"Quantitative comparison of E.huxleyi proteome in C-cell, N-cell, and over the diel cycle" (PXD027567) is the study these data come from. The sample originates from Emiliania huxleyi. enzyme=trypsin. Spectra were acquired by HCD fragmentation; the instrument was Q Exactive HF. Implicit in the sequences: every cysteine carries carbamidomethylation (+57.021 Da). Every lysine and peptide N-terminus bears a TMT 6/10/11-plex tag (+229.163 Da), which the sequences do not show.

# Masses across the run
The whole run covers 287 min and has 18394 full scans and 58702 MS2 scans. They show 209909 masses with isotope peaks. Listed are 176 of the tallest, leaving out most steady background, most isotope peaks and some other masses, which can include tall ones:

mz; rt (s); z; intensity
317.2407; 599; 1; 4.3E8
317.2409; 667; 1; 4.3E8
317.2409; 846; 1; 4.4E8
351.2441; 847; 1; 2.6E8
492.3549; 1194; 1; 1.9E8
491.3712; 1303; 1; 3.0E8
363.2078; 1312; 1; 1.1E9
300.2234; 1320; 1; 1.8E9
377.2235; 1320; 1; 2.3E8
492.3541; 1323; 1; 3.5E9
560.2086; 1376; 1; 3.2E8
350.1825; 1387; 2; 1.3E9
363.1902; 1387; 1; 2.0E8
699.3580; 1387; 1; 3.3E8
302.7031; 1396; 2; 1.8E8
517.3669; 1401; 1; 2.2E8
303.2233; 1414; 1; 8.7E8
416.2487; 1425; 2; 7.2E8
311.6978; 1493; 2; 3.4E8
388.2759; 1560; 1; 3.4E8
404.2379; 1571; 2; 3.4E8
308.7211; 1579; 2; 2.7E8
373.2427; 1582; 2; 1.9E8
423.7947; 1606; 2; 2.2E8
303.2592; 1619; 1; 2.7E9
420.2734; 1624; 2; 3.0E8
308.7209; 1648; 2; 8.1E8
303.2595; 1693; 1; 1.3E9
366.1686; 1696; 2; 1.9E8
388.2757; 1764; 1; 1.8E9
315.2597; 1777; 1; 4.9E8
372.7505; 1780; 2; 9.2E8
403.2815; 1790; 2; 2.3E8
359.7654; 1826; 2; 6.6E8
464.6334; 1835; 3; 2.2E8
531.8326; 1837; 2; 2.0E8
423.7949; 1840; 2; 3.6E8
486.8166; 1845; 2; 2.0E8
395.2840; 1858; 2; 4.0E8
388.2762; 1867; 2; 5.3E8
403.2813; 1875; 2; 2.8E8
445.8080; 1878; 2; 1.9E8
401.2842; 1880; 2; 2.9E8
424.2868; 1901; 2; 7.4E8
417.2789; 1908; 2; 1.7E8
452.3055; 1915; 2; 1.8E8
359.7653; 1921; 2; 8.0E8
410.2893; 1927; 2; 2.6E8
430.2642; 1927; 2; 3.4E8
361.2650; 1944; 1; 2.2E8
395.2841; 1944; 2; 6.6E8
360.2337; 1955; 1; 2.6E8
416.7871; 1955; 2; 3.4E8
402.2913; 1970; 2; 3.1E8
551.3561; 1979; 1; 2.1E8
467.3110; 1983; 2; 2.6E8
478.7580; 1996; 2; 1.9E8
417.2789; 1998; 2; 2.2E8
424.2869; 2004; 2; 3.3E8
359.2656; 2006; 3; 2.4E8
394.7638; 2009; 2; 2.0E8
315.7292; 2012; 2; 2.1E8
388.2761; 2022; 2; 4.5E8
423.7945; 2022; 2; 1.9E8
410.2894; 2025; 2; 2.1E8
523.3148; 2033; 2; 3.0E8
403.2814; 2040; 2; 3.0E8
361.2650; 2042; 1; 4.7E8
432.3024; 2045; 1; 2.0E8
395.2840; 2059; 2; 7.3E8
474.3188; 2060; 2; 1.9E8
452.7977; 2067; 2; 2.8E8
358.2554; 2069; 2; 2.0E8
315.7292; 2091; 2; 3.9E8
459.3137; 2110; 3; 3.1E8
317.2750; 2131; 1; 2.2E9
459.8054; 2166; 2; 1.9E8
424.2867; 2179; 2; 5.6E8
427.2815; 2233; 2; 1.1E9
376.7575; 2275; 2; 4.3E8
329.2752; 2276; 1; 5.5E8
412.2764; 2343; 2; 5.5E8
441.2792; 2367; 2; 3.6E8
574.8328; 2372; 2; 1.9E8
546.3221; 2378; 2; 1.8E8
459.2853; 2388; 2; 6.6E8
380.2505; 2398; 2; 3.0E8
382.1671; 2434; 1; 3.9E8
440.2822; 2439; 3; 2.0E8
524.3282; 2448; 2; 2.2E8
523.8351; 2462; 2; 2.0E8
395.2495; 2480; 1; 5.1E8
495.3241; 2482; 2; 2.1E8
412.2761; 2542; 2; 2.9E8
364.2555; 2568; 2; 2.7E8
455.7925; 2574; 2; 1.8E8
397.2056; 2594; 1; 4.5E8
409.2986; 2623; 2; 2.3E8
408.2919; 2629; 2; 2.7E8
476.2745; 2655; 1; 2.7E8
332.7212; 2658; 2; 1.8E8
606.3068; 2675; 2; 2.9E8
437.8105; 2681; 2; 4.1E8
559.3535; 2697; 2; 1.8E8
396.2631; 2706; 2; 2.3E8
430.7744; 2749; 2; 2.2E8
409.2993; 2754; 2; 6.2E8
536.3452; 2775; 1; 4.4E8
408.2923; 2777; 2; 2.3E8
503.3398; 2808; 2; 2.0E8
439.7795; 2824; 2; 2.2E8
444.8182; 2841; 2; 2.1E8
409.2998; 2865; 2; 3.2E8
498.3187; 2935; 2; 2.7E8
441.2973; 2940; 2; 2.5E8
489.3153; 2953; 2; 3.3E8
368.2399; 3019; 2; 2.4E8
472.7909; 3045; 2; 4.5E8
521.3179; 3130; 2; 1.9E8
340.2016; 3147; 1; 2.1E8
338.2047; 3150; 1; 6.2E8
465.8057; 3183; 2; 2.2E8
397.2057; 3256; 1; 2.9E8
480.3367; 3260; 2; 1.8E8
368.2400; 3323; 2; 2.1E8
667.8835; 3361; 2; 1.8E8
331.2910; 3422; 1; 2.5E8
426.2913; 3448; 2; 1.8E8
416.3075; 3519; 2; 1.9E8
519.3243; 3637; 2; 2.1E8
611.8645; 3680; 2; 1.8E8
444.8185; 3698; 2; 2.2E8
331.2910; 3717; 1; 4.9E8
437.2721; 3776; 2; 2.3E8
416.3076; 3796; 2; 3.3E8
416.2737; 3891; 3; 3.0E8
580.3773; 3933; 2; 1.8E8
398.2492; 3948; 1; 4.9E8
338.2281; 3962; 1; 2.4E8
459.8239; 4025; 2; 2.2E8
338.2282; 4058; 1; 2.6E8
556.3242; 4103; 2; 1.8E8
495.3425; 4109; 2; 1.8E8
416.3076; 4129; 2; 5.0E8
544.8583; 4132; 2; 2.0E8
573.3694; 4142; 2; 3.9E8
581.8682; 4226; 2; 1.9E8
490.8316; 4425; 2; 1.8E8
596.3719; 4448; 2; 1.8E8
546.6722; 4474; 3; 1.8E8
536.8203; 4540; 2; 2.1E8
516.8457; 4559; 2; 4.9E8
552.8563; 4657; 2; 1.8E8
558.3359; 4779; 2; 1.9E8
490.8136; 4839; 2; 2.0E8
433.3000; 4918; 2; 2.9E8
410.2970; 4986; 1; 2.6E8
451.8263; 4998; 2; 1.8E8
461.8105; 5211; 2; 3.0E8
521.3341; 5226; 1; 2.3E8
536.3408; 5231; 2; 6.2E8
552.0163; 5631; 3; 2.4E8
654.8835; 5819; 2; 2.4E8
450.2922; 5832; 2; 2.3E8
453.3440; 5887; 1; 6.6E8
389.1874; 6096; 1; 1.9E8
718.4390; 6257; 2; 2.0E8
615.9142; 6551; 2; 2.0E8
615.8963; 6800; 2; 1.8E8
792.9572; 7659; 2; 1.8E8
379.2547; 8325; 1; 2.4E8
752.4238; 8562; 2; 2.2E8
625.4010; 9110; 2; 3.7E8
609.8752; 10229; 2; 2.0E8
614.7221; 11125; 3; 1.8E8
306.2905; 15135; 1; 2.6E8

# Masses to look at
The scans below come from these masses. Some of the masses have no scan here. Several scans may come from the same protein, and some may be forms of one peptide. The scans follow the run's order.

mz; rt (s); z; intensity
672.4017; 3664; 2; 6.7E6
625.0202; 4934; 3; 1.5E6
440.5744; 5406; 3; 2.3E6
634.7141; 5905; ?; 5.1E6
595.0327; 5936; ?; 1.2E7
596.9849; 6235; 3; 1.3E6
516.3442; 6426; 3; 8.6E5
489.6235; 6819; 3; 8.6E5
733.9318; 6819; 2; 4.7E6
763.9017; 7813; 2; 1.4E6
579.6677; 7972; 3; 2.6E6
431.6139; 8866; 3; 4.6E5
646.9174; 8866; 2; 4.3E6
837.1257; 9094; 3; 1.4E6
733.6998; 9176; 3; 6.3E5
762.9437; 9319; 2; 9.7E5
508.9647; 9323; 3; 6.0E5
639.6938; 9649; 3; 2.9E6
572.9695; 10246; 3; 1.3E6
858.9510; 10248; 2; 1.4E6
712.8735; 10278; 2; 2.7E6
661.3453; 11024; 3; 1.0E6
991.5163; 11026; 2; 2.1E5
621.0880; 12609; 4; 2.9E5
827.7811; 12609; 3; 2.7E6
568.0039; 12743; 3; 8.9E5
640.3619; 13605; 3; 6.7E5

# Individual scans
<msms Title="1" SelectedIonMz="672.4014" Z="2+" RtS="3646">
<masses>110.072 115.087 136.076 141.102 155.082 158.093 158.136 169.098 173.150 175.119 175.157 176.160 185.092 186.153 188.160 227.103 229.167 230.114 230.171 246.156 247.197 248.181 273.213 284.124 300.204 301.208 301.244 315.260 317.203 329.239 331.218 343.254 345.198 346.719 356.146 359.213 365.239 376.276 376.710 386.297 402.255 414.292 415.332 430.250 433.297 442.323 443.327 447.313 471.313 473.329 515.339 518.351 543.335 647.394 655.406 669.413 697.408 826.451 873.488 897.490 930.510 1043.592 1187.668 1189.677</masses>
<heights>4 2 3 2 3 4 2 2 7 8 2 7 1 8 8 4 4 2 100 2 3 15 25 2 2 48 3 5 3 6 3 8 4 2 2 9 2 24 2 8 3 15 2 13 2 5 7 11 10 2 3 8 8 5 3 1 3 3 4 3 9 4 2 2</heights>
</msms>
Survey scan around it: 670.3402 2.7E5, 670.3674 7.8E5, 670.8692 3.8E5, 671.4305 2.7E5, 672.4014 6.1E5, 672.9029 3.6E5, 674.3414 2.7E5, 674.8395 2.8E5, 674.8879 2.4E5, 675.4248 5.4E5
Best hit: AIGPEEAAK
Assignment confidence: confident, 99%
Marked peaks: intact tag at 230.171, b1 at 301.208, a1 at 273.213, y1 at 376.276, b2 at 414.292, y2 at 447.313, b3 at 471.313, y7 at 930.510, y3 at 518.351, a2 at 386.297, y4 at 647.394, y8 at 1043.592, y6 at 873.488, b6 at 826.451, b5 at 697.408, b7 at 897.490, GPE internal at 284.124, PEE internal at 356.146, a5 at 669.413

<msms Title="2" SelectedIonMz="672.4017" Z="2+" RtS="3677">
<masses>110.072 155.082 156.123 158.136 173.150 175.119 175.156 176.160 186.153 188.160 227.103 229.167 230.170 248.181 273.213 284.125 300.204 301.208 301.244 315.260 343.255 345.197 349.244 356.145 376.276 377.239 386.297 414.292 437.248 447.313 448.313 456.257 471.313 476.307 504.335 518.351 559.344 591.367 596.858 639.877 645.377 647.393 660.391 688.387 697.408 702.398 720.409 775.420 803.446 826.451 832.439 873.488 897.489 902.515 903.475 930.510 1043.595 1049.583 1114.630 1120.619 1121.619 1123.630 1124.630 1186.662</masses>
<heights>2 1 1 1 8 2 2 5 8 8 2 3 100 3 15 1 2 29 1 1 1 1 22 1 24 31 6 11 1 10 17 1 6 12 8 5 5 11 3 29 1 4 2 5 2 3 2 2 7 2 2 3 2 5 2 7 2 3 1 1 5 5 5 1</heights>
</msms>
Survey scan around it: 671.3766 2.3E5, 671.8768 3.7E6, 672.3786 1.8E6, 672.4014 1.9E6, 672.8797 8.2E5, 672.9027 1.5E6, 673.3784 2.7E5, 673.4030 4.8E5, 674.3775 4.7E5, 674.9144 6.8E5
Same precursor as scan 1. Recurring here: that scan's b7, y1, y2, y3, y4, y6, y7 and y8.
Best hit: AIGPEEAAK
Assignment confidence: confident, 99%
Marked peaks: intact tag at 230.170, b1 at 301.208, y1 at 376.276, a1 at 273.213, b2 at 414.292, y2 at 447.313, y7 at 930.510, b3 at 471.313, a2 at 386.297, y3 at 518.351, y4 at 647.393, y6 at 873.488, y8 at 1043.595, b7 at 897.489, b6 at 826.451, b5 at 697.408, y6 2+ at 437.248, PEE internal at 356.145, GPE internal at 284.125

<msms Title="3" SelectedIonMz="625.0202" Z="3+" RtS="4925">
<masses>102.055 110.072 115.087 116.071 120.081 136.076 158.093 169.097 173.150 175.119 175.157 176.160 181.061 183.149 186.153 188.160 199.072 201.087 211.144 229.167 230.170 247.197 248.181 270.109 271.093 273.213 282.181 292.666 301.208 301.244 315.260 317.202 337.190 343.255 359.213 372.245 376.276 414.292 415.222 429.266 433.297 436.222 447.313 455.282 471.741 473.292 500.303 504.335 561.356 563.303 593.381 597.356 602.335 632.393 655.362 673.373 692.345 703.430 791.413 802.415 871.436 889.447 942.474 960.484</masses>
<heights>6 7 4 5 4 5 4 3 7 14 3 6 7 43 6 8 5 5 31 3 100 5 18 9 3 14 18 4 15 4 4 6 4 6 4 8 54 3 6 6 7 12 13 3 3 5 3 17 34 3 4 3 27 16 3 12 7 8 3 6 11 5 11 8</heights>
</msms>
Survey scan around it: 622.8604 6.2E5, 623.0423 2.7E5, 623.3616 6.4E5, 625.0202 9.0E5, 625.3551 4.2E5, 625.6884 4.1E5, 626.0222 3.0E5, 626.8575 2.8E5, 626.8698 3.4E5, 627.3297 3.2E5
Best hit: AATEAESAPLAAGGAK
Assignment confidence: confident, 99%
Marked peaks: intact tag at 230.170, y1 at 376.276, y4 at 561.356, b4 at 602.335, APL internal at 282.181, y3 at 504.335, y5 at 632.393, b1 at 301.208, a1 at 273.213, y2 at 447.313, b5 at 673.373, b7-H2O at 871.436, b8-H2O at 942.474, b2 at 372.245, b8 at 960.484, y6 at 703.430, b6 at 802.415, Imm-E at 102.055, b3 at 473.292, b7 at 889.447, b3-H2O at 455.282, b5-H2O at 655.362

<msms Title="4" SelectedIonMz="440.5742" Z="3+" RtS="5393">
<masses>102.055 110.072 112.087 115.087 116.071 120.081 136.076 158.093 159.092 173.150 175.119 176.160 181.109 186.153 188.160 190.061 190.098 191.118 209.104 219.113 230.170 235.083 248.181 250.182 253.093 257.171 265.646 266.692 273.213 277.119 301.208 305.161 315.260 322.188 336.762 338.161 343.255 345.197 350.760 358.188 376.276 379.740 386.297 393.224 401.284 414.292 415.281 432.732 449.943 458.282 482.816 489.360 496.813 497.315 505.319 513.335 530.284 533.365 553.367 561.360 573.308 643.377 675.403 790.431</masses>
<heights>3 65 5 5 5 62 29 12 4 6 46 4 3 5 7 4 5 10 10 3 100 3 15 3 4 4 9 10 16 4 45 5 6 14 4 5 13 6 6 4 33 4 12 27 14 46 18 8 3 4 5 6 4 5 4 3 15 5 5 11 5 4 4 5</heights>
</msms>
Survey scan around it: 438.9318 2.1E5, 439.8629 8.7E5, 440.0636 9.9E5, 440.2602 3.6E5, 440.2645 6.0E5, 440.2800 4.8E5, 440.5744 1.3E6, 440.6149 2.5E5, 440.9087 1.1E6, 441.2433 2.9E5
Best hit: ALFNDHAFR
Assignment confidence: confident, 99%
Marked peaks: intact tag at 230.170, Imm-H at 110.072, Imm-F at 120.081, b2 at 414.292, y1 at 175.119, b1 at 301.208, y3 at 393.224, a1 at 273.213, y4 at 530.284, y2 at 322.188, a2 at 386.297, y1-NH3 at 158.093, b3 at 561.360, HA internal at 209.104, AF-CO internal at 191.118, y4 2+ at 265.646, Imm-R-NH3 at 112.087, a3 at 533.365, b5 at 790.431, y2-NH3 at 305.161, DH internal at 253.093, b4 at 675.403, HA-CO internal at 181.109, AF internal at 219.113

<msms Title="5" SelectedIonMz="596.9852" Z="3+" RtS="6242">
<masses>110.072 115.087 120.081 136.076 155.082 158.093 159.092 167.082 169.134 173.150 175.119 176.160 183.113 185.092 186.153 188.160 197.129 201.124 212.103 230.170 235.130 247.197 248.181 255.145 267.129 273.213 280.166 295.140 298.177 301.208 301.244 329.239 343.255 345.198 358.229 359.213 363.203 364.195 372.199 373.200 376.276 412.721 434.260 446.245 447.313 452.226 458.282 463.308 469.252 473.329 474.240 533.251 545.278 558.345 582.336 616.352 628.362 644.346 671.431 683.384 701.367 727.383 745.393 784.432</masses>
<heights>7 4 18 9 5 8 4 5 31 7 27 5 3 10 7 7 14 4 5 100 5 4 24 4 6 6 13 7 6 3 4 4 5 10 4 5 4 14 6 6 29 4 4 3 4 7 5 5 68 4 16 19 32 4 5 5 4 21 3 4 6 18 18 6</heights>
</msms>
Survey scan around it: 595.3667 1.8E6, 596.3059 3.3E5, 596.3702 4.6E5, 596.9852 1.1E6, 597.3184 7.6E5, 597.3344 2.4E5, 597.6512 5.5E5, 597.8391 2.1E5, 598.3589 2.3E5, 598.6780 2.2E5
Best hit: DEAVTPVTTLPGGM(+15.99)R
Assignment confidence: fairly confident, 90%
Marked peaks: intact tag at 230.170, y5-CH4SO at 469.252, b3 at 545.278, y1 at 175.119, b4 at 644.346, y5 at 533.251, b5-H2O at 727.383, b5 at 745.393, b2 at 474.240, VTP-H2O internal at 280.166, b1 at 345.198, y1-NH3 at 158.093, VTP internal at 298.177, y5 2+ at 267.129, y8-CH4SO at 784.432, y4-CH4SO at 372.199, y5-CH4SO 2+ at 235.130, PGG internal at 212.103, a4 at 616.352, y6-CH4SO at 582.336, y7-CH4SO at 683.384, a2 at 446.245

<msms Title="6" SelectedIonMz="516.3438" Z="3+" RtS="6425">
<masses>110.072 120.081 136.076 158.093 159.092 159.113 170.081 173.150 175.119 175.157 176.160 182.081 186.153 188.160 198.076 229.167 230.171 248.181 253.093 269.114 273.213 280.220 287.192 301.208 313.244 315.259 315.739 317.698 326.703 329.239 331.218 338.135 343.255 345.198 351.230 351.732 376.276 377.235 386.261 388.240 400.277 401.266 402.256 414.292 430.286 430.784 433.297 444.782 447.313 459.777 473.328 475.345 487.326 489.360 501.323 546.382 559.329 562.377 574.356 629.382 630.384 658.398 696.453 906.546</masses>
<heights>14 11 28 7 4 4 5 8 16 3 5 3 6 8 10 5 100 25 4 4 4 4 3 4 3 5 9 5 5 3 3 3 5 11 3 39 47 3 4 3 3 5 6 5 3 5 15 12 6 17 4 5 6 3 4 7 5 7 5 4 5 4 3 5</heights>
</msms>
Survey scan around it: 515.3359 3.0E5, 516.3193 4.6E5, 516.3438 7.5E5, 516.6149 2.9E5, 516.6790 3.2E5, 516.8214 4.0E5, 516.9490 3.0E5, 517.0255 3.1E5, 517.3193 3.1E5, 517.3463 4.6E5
Best hit: KDVSLLGK
Assignment confidence: confident, 99%
Marked peaks: intact tag at 230.171, y1 at 376.276, b2 2+ at 351.732, y2 at 433.297, b4 2+ at 444.782, y3 at 546.382, b3 2+ at 401.266, b5 2+ at 501.323

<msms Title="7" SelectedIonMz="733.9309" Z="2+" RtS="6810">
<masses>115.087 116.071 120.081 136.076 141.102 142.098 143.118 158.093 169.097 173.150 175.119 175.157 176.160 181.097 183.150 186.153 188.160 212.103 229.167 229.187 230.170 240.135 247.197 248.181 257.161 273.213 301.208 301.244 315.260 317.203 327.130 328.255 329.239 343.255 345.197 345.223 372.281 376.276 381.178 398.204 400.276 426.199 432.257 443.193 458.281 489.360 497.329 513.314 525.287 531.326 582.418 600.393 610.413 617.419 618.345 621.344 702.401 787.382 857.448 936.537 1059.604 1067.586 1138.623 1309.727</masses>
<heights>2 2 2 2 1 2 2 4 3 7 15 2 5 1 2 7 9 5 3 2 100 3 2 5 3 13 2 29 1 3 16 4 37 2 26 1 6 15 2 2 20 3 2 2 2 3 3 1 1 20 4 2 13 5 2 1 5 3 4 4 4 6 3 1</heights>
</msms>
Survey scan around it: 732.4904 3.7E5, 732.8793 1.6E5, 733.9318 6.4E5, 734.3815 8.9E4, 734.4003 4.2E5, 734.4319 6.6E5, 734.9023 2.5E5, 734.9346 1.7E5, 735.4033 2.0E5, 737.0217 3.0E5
Best hit: VAPLPNDVSAVR
Assignment confidence: confident, 99%
Marked peaks: intact tag at 230.170, b1 at 329.239, a1 at 301.244, y5 at 531.326, b2 at 400.276, PND internal at 327.130, y1 at 175.119, b4 at 610.413, y10 at 1067.586, a2 at 372.281, a4 at 582.418, y1-NH3 at 158.093, y8 at 857.448, b7 at 936.537, y2-NH3 at 257.161, y11 at 1138.623, b3 at 497.329, PNDV internal at 426.199, y4 at 432.257, y5-H2O at 513.314, y3 at 345.223, y10-H2O 2+ at 525.287

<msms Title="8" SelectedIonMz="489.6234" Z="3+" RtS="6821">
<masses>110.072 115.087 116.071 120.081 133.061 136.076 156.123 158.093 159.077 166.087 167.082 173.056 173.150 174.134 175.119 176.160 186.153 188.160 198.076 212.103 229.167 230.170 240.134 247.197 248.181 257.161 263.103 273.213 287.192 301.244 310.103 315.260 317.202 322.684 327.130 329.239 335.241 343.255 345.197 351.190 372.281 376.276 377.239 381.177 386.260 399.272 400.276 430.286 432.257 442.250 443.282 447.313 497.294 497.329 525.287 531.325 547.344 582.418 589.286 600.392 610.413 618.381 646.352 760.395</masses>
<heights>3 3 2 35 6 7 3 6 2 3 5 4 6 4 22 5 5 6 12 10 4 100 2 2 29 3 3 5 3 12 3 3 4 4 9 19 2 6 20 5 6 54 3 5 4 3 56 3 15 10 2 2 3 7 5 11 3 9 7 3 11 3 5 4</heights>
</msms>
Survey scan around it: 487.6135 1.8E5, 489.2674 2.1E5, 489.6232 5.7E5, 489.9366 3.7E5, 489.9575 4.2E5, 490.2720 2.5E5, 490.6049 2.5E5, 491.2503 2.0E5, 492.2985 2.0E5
The same neutral mass as scan 7, at another charge and at about the same time. The peaks in common include scan 7's b1, b2, b3, b4, y1, y4 and y5.
Best hit: VAPLPNDVSAVR
Assignment confidence: confident, 99%
Marked peaks: intact tag at 230.170, b2 at 400.276, y1 at 175.119, b1 at 329.239, y4 at 432.257, a1 at 301.244, y5 at 531.325, b4 at 610.413, a4 at 582.418, PND internal at 327.130, b3 at 497.329, y1-NH3 at 158.093, a2 at 372.281, y6 at 646.352, y10-H2O 2+ at 525.287, y7 at 760.395, y2-NH3 at 257.161

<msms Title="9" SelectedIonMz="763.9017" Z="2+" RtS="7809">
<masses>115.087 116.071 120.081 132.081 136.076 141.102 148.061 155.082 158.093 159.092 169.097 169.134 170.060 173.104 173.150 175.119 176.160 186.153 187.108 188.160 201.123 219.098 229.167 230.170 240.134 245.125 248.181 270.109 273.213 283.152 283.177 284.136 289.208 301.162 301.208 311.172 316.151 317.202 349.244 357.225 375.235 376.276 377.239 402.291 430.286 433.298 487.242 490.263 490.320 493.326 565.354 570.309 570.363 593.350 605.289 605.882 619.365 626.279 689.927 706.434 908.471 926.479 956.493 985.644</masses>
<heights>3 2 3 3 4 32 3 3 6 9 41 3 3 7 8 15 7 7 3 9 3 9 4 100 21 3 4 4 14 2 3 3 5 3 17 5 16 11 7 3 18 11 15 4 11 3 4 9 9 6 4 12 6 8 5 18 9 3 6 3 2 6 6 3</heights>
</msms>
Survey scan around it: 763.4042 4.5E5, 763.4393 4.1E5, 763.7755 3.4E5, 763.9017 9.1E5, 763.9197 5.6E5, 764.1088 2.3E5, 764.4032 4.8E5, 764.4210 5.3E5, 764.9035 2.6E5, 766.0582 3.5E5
Best hit: SLYLTDDDLSR
Assignment confidence: confident, 99%
Marked peaks: intact tag at 230.170, y3 at 375.235, y1 at 175.119, b1 at 317.202, b2 at 430.286, y4 at 490.263, b3 at 593.350, y1-NH3 at 158.093, a1 at 289.208, y5 at 605.289, a2 at 402.291, Imm-Y at 136.076, a3 at 565.354, y2-NH3 at 245.125, b4 at 706.434, y3-H2O at 357.225

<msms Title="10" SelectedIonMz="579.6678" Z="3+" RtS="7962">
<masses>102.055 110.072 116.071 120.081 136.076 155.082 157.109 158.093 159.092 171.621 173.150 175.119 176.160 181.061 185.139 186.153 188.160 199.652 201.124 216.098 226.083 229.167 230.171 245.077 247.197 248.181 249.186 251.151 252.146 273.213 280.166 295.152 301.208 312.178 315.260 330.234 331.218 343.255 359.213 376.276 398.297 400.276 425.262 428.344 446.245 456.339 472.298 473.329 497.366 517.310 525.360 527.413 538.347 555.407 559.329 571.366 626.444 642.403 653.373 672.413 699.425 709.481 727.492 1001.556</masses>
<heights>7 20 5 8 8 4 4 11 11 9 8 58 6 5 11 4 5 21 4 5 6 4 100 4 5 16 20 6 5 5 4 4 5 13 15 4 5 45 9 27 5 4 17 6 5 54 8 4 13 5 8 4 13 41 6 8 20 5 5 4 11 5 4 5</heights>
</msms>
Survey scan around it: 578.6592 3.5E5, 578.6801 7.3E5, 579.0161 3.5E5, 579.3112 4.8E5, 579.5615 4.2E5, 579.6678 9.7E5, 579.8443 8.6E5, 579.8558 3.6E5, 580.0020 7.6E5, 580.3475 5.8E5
Best hit: LIVATNENDILHR
Assignment confidence: confident, 99%
Marked peaks: intact tag at 230.171, y1 at 175.119, b2 at 456.339, b1 at 343.255, b3 at 555.407, b4 at 626.444, Imm-H at 110.072, y3 at 425.262, a1 at 315.260, y4 at 538.347, y2 at 312.178, y1-NH3 at 158.093, Imm-E at 102.055, a2 at 428.344, LH internal at 251.151, y5 at 653.373, TN internal at 216.098, b5-H2O at 709.481, y1-H2O at 157.109, y2-NH3 at 295.152, b5 at 727.492, a3 at 527.413

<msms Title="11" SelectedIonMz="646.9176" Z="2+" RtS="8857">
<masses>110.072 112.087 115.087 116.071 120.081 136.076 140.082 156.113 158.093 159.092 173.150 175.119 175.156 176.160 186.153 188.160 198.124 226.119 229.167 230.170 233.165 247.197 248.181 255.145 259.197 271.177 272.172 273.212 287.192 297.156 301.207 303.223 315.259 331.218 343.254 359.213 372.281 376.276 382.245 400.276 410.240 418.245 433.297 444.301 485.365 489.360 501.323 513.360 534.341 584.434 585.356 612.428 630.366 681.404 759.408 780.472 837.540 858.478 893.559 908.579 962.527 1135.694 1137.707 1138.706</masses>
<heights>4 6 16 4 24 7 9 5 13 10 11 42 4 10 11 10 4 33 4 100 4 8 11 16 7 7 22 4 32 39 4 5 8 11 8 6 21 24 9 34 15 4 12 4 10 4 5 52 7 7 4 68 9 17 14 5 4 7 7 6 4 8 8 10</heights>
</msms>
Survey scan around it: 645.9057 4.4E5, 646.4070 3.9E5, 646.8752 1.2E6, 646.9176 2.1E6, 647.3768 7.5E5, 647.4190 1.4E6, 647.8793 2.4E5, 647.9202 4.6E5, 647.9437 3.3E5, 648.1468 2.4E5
Best hit: GLLVPQAIPR
Assignment confidence: confident, 99%
Marked peaks: intact tag at 230.170, b4 at 612.428, b3 at 513.360, y1 at 175.119, PQA internal at 297.156, b2 at 400.276, b1 at 287.192, y2 at 272.172, a2 at 372.281, y6 at 681.404, y2-NH3 at 255.145, PQAI internal at 410.240, y1-NH3 at 158.093, a3 at 485.365, a1 at 259.197, a4 at 584.434, y8 at 893.559, Imm-R-NH3 at 112.087, b7 at 908.579, y7 at 780.472, b6 at 837.540
Probably mixed in: TLGEEVFLR/2 at m/z 646.88, with b2 at 444.301, b3 at 501.323, y4 at 534.341, b4 at 630.366, b5 at 759.408, b6 at 858.478, y8 at 962.527

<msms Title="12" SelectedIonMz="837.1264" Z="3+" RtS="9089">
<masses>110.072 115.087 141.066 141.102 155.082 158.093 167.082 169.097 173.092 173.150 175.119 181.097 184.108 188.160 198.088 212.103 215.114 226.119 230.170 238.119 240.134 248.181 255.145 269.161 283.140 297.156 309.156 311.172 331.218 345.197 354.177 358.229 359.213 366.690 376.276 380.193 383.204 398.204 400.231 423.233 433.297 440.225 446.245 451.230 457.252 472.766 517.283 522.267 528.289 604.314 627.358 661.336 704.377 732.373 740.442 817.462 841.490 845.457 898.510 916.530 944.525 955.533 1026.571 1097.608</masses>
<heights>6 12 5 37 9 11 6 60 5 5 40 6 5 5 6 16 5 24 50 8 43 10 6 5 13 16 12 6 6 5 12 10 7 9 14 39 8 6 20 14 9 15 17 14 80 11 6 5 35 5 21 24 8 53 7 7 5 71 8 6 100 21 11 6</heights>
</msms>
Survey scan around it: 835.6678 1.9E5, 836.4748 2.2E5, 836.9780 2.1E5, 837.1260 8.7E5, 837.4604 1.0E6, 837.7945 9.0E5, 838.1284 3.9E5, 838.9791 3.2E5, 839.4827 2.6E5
Best hit: TDASGALVPAAGTAAAGGTLVAGPQR
Assignment confidence: confident, 99%
Marked peaks: b8 at 944.525, y4 at 457.252, b7 at 845.457, PA internal at 169.097, b6 at 732.373, intact tag at 230.170, PAA internal at 240.134, y1 at 175.119, PA-CO internal at 141.102, y5 at 528.289, PQ internal at 226.119, b5 at 661.336, y6 at 627.358, y10 at 955.533, y3 at 400.231, b2 at 446.245, PAAG internal at 297.156, y4-NH3 at 440.225, GPQ internal at 283.140, AGPQ internal at 354.177, y11 at 1026.571, y1-NH3 at 158.093, GP internal at 155.082, y3-NH3 at 383.204, a6 at 704.377, y9 at 898.510, y7 at 740.442, a7 at 817.462, a8 at 916.530, y12 at 1097.608, PAAGT internal at 398.204, b1 at 331.218, b3 at 517.283, y8 at 841.490, TA internal at 173.092, b4 at 604.314

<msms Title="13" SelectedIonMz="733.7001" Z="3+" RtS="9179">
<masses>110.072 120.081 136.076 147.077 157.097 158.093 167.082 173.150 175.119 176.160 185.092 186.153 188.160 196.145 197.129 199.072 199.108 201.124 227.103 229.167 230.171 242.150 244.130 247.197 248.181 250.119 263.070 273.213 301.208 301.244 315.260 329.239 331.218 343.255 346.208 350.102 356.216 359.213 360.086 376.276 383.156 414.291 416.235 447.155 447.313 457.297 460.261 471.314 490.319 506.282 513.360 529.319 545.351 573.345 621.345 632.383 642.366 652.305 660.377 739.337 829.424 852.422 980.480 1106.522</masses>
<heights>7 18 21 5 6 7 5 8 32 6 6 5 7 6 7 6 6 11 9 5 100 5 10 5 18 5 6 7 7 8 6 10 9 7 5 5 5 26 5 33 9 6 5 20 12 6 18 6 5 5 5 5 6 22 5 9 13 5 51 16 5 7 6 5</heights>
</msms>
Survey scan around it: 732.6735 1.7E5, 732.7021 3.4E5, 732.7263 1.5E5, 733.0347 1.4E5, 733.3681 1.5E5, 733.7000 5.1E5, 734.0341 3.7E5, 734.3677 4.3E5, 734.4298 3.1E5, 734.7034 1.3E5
Best hit: ETLSPSM(+15.99)DIQISSNFER
Assignment confidence: confident, 99%
Marked peaks: intact tag at 230.171, b4 at 660.377, y1 at 175.119, b1 at 359.213, b3 at 573.345, PSM(+15.99)D internal at 447.155, b2 at 460.261, Imm-F at 120.081, y6 at 739.337, b4-H2O at 642.366, a4 at 632.383, a1 at 331.218, y7 at 852.422, y1-NH3 at 158.093, y8 at 980.480, a3 at 545.351, SM(+15.99)D internal at 350.102, y5 at 652.305, b8 at 1106.522

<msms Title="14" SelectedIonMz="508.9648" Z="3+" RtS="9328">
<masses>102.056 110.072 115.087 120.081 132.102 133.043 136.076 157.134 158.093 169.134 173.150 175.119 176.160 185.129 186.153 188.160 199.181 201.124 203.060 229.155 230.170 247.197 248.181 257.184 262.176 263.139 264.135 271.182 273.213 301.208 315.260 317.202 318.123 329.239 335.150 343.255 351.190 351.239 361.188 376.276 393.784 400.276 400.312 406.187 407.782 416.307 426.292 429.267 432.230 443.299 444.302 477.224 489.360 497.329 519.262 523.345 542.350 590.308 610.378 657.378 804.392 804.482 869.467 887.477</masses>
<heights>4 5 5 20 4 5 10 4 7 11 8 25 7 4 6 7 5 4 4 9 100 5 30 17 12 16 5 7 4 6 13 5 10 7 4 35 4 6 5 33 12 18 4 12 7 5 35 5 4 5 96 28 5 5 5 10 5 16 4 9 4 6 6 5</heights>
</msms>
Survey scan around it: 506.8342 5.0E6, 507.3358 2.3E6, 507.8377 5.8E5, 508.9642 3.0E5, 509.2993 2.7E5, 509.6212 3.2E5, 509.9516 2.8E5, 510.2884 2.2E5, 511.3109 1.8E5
Best hit: LTPPPSLLAACR
Assignment confidence: confident, 99%
Marked peaks: intact tag at 230.170, b2 at 444.302, b2-H2O at 426.292, b1 at 343.255, y4 at 477.224, y1 at 175.119, y5 at 590.308, a1 at 315.260, y3 at 406.187, y2-NH3 at 318.123, b3-H2O at 523.345, y1-NH3 at 158.093, b6-H2O at 804.482, y8-H2O at 869.467, a2 at 416.307, y8 at 887.477, Imm-C(cam) at 133.043, y2 at 335.150

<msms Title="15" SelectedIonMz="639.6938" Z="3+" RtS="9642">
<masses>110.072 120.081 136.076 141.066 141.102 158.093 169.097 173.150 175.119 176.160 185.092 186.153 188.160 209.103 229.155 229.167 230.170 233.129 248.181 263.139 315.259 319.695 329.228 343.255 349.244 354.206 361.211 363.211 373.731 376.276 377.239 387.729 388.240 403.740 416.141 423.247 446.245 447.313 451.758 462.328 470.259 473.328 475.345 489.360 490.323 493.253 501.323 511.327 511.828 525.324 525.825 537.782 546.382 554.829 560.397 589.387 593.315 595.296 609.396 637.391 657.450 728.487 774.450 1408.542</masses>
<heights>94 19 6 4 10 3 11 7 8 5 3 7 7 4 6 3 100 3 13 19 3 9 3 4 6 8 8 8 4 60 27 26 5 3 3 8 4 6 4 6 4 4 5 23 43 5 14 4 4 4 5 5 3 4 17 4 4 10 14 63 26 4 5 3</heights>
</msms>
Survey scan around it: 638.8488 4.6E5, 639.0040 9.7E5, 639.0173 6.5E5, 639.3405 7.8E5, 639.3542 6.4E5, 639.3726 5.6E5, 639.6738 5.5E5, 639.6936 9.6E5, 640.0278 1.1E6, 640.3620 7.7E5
Best hit: FLFHAGGDDAPALK
Assignment confidence: confident, 99%
Marked peaks: intact tag at 230.170, Imm-H at 110.072, b3 at 637.391, y1 at 376.276, b2 at 490.323, b1 at 377.239, b4 2+ at 387.729, y4 at 657.450, y2 at 489.360, Imm-F at 120.081, y3 at 560.397, a3 at 609.396, AP internal at 169.097, b9 2+ at 595.296, AP-CO internal at 141.102, b5 2+ at 423.247, a2 at 462.328, a1 at 349.244, b8 2+ at 537.782, b4 at 774.450, HA internal at 209.103, b6 2+ at 451.758, y5 at 728.487, y4 2+ at 329.228

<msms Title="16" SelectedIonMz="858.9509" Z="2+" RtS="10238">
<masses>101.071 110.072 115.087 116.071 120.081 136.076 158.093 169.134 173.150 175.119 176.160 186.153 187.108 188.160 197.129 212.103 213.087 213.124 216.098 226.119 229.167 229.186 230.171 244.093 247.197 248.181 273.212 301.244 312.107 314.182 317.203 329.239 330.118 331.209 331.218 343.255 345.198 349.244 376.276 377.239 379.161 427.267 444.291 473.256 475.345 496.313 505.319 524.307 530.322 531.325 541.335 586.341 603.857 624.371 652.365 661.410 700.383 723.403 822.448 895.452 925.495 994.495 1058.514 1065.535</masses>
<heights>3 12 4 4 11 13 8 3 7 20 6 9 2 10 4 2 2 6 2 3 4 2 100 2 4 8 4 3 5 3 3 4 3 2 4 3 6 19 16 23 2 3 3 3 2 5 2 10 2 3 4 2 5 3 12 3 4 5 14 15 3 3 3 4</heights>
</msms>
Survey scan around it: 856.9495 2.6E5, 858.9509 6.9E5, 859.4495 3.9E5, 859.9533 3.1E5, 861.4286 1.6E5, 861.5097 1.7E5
Best hit: FFQAGDYSQLGVR
Assignment confidence: confident, 99%
Marked peaks: intact tag at 230.171, b1 at 377.239, y1 at 175.119, a1 at 349.244, b6 at 895.452, y7 at 822.448, Imm-Y at 136.076, b3 at 652.365, Imm-F at 120.081, b2 at 524.307, y1-NH3 at 158.093, a2 at 496.313, b4 at 723.403, y10 at 1065.535, a3 at 624.371, y4 at 444.291, y4-NH3 at 427.267, y3-NH3 at 314.182, b7 at 1058.514, Imm-Q at 101.071, y9 at 994.495, AGD internal at 244.093, y3 at 331.209, YSQ internal at 379.161

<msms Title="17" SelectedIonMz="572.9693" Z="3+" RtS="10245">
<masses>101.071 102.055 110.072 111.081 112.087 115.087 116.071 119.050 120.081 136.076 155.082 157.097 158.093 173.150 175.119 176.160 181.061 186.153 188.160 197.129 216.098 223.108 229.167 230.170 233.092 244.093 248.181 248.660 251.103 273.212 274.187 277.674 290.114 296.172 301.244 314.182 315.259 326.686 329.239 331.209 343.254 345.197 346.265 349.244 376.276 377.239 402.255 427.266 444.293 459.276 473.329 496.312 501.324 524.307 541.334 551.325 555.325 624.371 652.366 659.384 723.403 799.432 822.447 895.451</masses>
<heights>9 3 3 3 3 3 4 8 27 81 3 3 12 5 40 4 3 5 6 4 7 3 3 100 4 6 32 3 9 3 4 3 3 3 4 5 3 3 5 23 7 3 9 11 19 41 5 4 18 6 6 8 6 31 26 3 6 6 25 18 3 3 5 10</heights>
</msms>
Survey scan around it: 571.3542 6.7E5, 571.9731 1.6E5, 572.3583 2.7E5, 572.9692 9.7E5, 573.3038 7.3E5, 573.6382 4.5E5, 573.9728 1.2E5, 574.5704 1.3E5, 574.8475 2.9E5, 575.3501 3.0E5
The same neutral mass as scan 16, in a different charge state and at about the same time. Shared peaks include scan 16's b2, b3, b4, b6, y1, y3, y4 and y7.
Best hit: FFQAGDYSQLGVR
Assignment confidence: confident, 99%
Marked peaks: intact tag at 230.170, Imm-Y at 136.076, b1 at 377.239, y1 at 175.119, b2 at 524.307, Imm-F at 120.081, b3 at 652.366, y3 at 331.209, y4 at 444.293, y6 at 659.384, y1-NH3 at 158.093, a1 at 349.244, b6 at 895.451, YS internal at 251.103, Imm-Q at 101.071, a2 at 496.312, SQ internal at 216.098, y5-NH3 at 555.325, AGD internal at 244.093, a3 at 624.371, y7 at 822.447, y3-NH3 at 314.182, YS-H2O internal at 233.092, y4-NH3 at 427.266, y2 at 274.187, YS-CO internal at 223.108, Imm-R-NH3 at 112.087, b4 at 723.403, GV internal at 157.097

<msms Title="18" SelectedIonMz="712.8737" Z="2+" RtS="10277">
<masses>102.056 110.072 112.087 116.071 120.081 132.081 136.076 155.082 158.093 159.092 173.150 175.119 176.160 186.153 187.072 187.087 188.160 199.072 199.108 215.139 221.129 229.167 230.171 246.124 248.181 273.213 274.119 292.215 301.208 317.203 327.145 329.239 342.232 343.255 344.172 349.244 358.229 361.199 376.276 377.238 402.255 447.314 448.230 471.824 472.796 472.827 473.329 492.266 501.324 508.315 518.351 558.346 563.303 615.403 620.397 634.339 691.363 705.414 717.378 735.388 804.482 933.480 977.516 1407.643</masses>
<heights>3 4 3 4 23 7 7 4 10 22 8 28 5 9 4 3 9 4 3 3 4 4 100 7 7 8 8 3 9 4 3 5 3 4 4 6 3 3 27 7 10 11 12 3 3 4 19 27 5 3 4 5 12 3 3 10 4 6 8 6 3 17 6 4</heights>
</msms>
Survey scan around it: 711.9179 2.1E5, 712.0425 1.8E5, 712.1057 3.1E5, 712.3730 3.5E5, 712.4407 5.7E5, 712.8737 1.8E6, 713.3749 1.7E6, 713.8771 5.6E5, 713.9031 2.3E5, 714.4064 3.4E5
Best hit: FDAATLESWR
Assignment confidence: confident, 99%
Marked peaks: intact tag at 230.171, y1 at 175.119, b2 at 492.266, Imm-F at 120.081, Imm-W at 159.092, y8 at 933.480, y3 at 448.230, b3 at 563.303, b4 at 634.339, y1-NH3 at 158.093, b5-H2O at 717.378, b1 at 377.238, a1 at 349.244, b5 at 735.388, b7 at 977.516, y2-NH3 at 344.172, Imm-R-NH3 at 112.087, y2 at 361.199, Imm-E at 102.056

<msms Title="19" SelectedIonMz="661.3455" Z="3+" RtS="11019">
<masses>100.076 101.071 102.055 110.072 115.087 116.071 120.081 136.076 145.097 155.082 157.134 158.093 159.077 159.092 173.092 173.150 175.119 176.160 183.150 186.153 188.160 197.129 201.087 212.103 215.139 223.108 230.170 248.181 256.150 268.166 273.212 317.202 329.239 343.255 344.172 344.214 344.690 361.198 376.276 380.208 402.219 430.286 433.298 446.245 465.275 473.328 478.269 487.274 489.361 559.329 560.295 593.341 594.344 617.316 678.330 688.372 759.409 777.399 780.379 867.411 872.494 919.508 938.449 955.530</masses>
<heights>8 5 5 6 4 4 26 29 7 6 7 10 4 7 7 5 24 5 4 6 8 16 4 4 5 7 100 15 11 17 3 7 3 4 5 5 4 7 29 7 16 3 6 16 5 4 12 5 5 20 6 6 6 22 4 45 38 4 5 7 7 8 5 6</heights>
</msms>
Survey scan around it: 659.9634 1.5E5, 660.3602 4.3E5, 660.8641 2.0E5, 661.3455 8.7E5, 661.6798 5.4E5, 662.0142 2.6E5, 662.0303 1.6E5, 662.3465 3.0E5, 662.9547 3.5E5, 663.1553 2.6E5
Best hit: SELEALTAASYGAQWR
Assignment confidence: confident, 99%
Marked peaks: intact tag at 230.170, b4 at 688.372, b5 at 759.409, Imm-Y at 136.076, y1 at 175.119, y5 at 617.316, b3 at 559.329, b2 at 446.245, y1-NH3 at 158.093, Imm-W at 159.092, b1 at 317.202, y2 at 361.198, y7 at 867.411, b6 at 872.494, b7-H2O at 955.530, y4 at 560.295, y6 at 780.379, y2-NH3 at 344.172, Imm-Q at 101.071, Imm-E at 102.055, y8 at 938.449

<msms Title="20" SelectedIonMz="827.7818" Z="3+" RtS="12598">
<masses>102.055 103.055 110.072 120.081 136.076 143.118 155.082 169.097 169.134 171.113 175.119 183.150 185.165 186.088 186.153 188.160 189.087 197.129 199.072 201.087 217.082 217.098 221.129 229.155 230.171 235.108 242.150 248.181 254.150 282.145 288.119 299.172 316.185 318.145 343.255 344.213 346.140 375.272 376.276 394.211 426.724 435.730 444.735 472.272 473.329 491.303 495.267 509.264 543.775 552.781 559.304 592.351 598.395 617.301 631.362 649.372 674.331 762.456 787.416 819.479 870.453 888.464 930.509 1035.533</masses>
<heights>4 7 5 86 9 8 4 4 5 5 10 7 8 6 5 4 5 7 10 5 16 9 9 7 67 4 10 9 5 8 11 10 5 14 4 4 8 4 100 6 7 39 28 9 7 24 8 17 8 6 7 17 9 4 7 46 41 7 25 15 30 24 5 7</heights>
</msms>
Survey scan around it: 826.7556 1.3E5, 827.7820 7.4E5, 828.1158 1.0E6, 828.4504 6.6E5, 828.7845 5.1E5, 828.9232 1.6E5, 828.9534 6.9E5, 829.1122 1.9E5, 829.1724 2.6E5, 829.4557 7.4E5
Best hit: GGQSDLTFSEAVLQGLGTDK
Assignment confidence: confident, 99%
Marked peaks: y1 at 376.276, Imm-F at 120.081, intact tag at 230.171, y4 at 649.372, b5 at 674.331, b7-H2O at 870.453, b6 at 787.416, y2 at 491.303, b7 at 888.464, y3 at 592.351, SE internal at 217.082, y6 at 819.479, SEA internal at 288.119, LQG internal at 299.172, LQ internal at 242.150, SE-H2O internal at 199.072, FS-H2O internal at 217.098, b3 at 472.272, AV-CO internal at 143.118, y4-H2O at 631.362, b4 at 559.304, b8 at 1035.533, y5 at 762.456, GQ internal at 186.088, y4-H2O 2+ at 316.185, EA internal at 201.087, SE-CO internal at 189.087, AV internal at 171.113, y7-NH3 at 930.509, FS internal at 235.108, Imm-E at 102.055, b2 at 344.213

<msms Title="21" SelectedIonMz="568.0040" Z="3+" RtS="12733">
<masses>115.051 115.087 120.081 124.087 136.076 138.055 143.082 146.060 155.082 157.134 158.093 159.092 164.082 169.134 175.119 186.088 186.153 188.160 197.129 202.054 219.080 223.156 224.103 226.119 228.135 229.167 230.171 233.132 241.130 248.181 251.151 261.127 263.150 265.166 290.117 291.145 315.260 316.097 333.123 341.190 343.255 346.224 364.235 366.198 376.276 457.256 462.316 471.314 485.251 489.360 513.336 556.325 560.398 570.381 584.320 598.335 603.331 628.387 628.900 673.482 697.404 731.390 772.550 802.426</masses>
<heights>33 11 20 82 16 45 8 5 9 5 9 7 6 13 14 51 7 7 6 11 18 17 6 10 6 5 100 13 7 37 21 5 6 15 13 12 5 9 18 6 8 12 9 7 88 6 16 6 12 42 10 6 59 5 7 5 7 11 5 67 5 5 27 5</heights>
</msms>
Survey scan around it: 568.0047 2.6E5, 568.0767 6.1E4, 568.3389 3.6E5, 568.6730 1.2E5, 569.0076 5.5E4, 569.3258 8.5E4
Best hit: SSAGAAGALVVALIDR picked at isotope +2
Assignment confidence: tentative, 45%
Marked peaks: intact tag at 230.171, y1 at 175.119, y1-NH3 at 158.093, b5 at 603.331, b3-H2O at 457.256, b8 at 802.426, b7 at 731.390

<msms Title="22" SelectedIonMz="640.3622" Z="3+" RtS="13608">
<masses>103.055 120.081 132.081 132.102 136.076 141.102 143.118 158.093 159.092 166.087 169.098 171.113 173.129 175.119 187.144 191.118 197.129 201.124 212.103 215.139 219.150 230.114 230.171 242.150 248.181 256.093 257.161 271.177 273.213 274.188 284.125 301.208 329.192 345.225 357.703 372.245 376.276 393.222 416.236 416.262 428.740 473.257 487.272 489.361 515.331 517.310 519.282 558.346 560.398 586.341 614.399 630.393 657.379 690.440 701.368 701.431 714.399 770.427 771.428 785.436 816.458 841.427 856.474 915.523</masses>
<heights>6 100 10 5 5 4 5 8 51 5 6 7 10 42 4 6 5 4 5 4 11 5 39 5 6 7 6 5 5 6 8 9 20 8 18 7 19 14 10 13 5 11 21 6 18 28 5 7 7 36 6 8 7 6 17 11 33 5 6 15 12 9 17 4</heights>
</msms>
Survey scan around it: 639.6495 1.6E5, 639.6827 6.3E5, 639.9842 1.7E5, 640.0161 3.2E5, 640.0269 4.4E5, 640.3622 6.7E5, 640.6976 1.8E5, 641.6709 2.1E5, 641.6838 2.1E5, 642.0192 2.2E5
Best hit: ADGLAGAAFVDSVVAAVR picked at isotope +1
Assignment confidence: confident, 99%
Marked peaks: Imm-F at 120.081, y1 at 175.119, intact tag at 230.171, b4 at 586.341, b6 at 714.399, y5 at 515.331, b8 at 856.474, b7 at 785.436, y4 at 416.262, y8 at 816.458, y7 at 701.431, b3 at 473.257, b2 at 416.236, b1 at 301.208, y1-NH3 at 158.093, y3 at 345.225, b5 at 657.379, GL internal at 171.113, a4 at 558.346, y2 at 274.188, y2-NH3 at 257.161, y6 at 614.399, GL-CO internal at 143.118, GLA internal at 242.150, a1 at 273.213, y9 at 915.523

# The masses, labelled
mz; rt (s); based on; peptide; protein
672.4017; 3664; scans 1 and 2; AIGPEEAAK; Threonine synthase N-terminal domain-containing protein (A0A6V2V148)
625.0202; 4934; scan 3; AATEAESAPLAAGGAK; THO complex subunit 1 (A0A7S3WPI0)
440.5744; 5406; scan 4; ALFNDHAFR; Threonine synthase N-terminal domain-containing protein (A0A6V2V148)
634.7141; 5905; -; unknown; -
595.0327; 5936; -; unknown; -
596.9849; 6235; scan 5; DEAVTPVTTLPGGM(+15.99)R; Threonine synthase N-terminal domain-containing protein (A0A6V2V148)
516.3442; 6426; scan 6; KDVSLLGK; THO complex subunit 1 (A0A7S3WPI0)
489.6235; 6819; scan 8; VAPLPNDVSAVR; Threonine synthase N-terminal domain-containing protein (A0A6V2V148)
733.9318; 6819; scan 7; VAPLPNDVSAVR; Threonine synthase N-terminal domain-containing protein (A0A6V2V148)
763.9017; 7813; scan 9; SLYLTDDDLSR; Threonine synthase N-terminal domain-containing protein (A0A6V2V148)
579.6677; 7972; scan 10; LIVATNENDILHR; Threonine synthase N-terminal domain-containing protein (A0A6V2V148)
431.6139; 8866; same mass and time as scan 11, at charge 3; GLLVPQAIPR; Threonine synthase N-terminal domain-containing protein (A0A6V2V148)
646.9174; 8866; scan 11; GLLVPQAIPR; Threonine synthase N-terminal domain-containing protein (A0A6V2V148)
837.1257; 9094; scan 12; TDASGALVPAAGTAAAGGTLVAGPQR; Uncharacterized protein (A0A6U8PF52)
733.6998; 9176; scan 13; ETLSPSM(+15.99)DIQISSNFER; Threonine synthase N-terminal domain-containing protein (A0A6V2V148)
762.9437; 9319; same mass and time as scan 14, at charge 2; LTPPPSLLAACR; Threonine synthase N-terminal domain-containing protein (A0A6V2V148)
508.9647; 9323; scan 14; LTPPPSLLAACR; Threonine synthase N-terminal domain-containing protein (A0A6V2V148)
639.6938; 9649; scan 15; FLFHAGGDDAPALK; Threonine synthase N-terminal domain-containing protein (A0A6V2V148)
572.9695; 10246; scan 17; FFQAGDYSQLGVR; Threonine synthase N-terminal domain-containing protein (A0A6V2V148)
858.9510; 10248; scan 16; FFQAGDYSQLGVR; Threonine synthase N-terminal domain-containing protein (A0A6V2V148)
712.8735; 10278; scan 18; FDAATLESWR; Threonine synthase N-terminal domain-containing protein (A0A6V2V148)
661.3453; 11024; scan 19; SELEALTAASYGAQWR; Threonine synthase N-terminal domain-containing protein (A0A6V2V148)
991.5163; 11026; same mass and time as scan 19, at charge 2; SELEALTAASYGAQWR; Threonine synthase N-terminal domain-containing protein (A0A6V2V148)
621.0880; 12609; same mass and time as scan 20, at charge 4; GGQSDLTFSEAVLQGLGTDK; Threonine synthase N-terminal domain-containing protein (A0A6V2V148)
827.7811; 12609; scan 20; GGQSDLTFSEAVLQGLGTDK; Threonine synthase N-terminal domain-containing protein (A0A6V2V148)
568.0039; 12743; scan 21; SSAGAAGALVVALIDR picked at isotope +2 (only a guess); THO complex subunit 1 (A0A7S3WPI0), if the peptide is right
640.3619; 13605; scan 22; ADGLAGAAFVDSVVAAVR picked at isotope +1; THO complex subunit 1 (A0A7S3WPI0)

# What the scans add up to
- Scans 1, 2, 4, 5, 7, 8, 9, 10, 11, 13, 14, 15, 16, 17, 18, 19 and 20: 14 peptides of Threonine synthase N-terminal domain-containing protein (EHUX00137_LOCUS35410, A0A6V2V148). These scans cover residues 52-91, 104-145, 254-262, 332-388, 400-411, 485-493 and 510-521 of its 542 residues.
- Scans 3, 6 and 22: 3 peptides of THO complex subunit 1 (EHUX00137_LOCUS29948, A0A7S3WPI0). These scans cover residues 23-40, 427-442 and 530-537 of its 574 residues. Scan 21 may belong here too.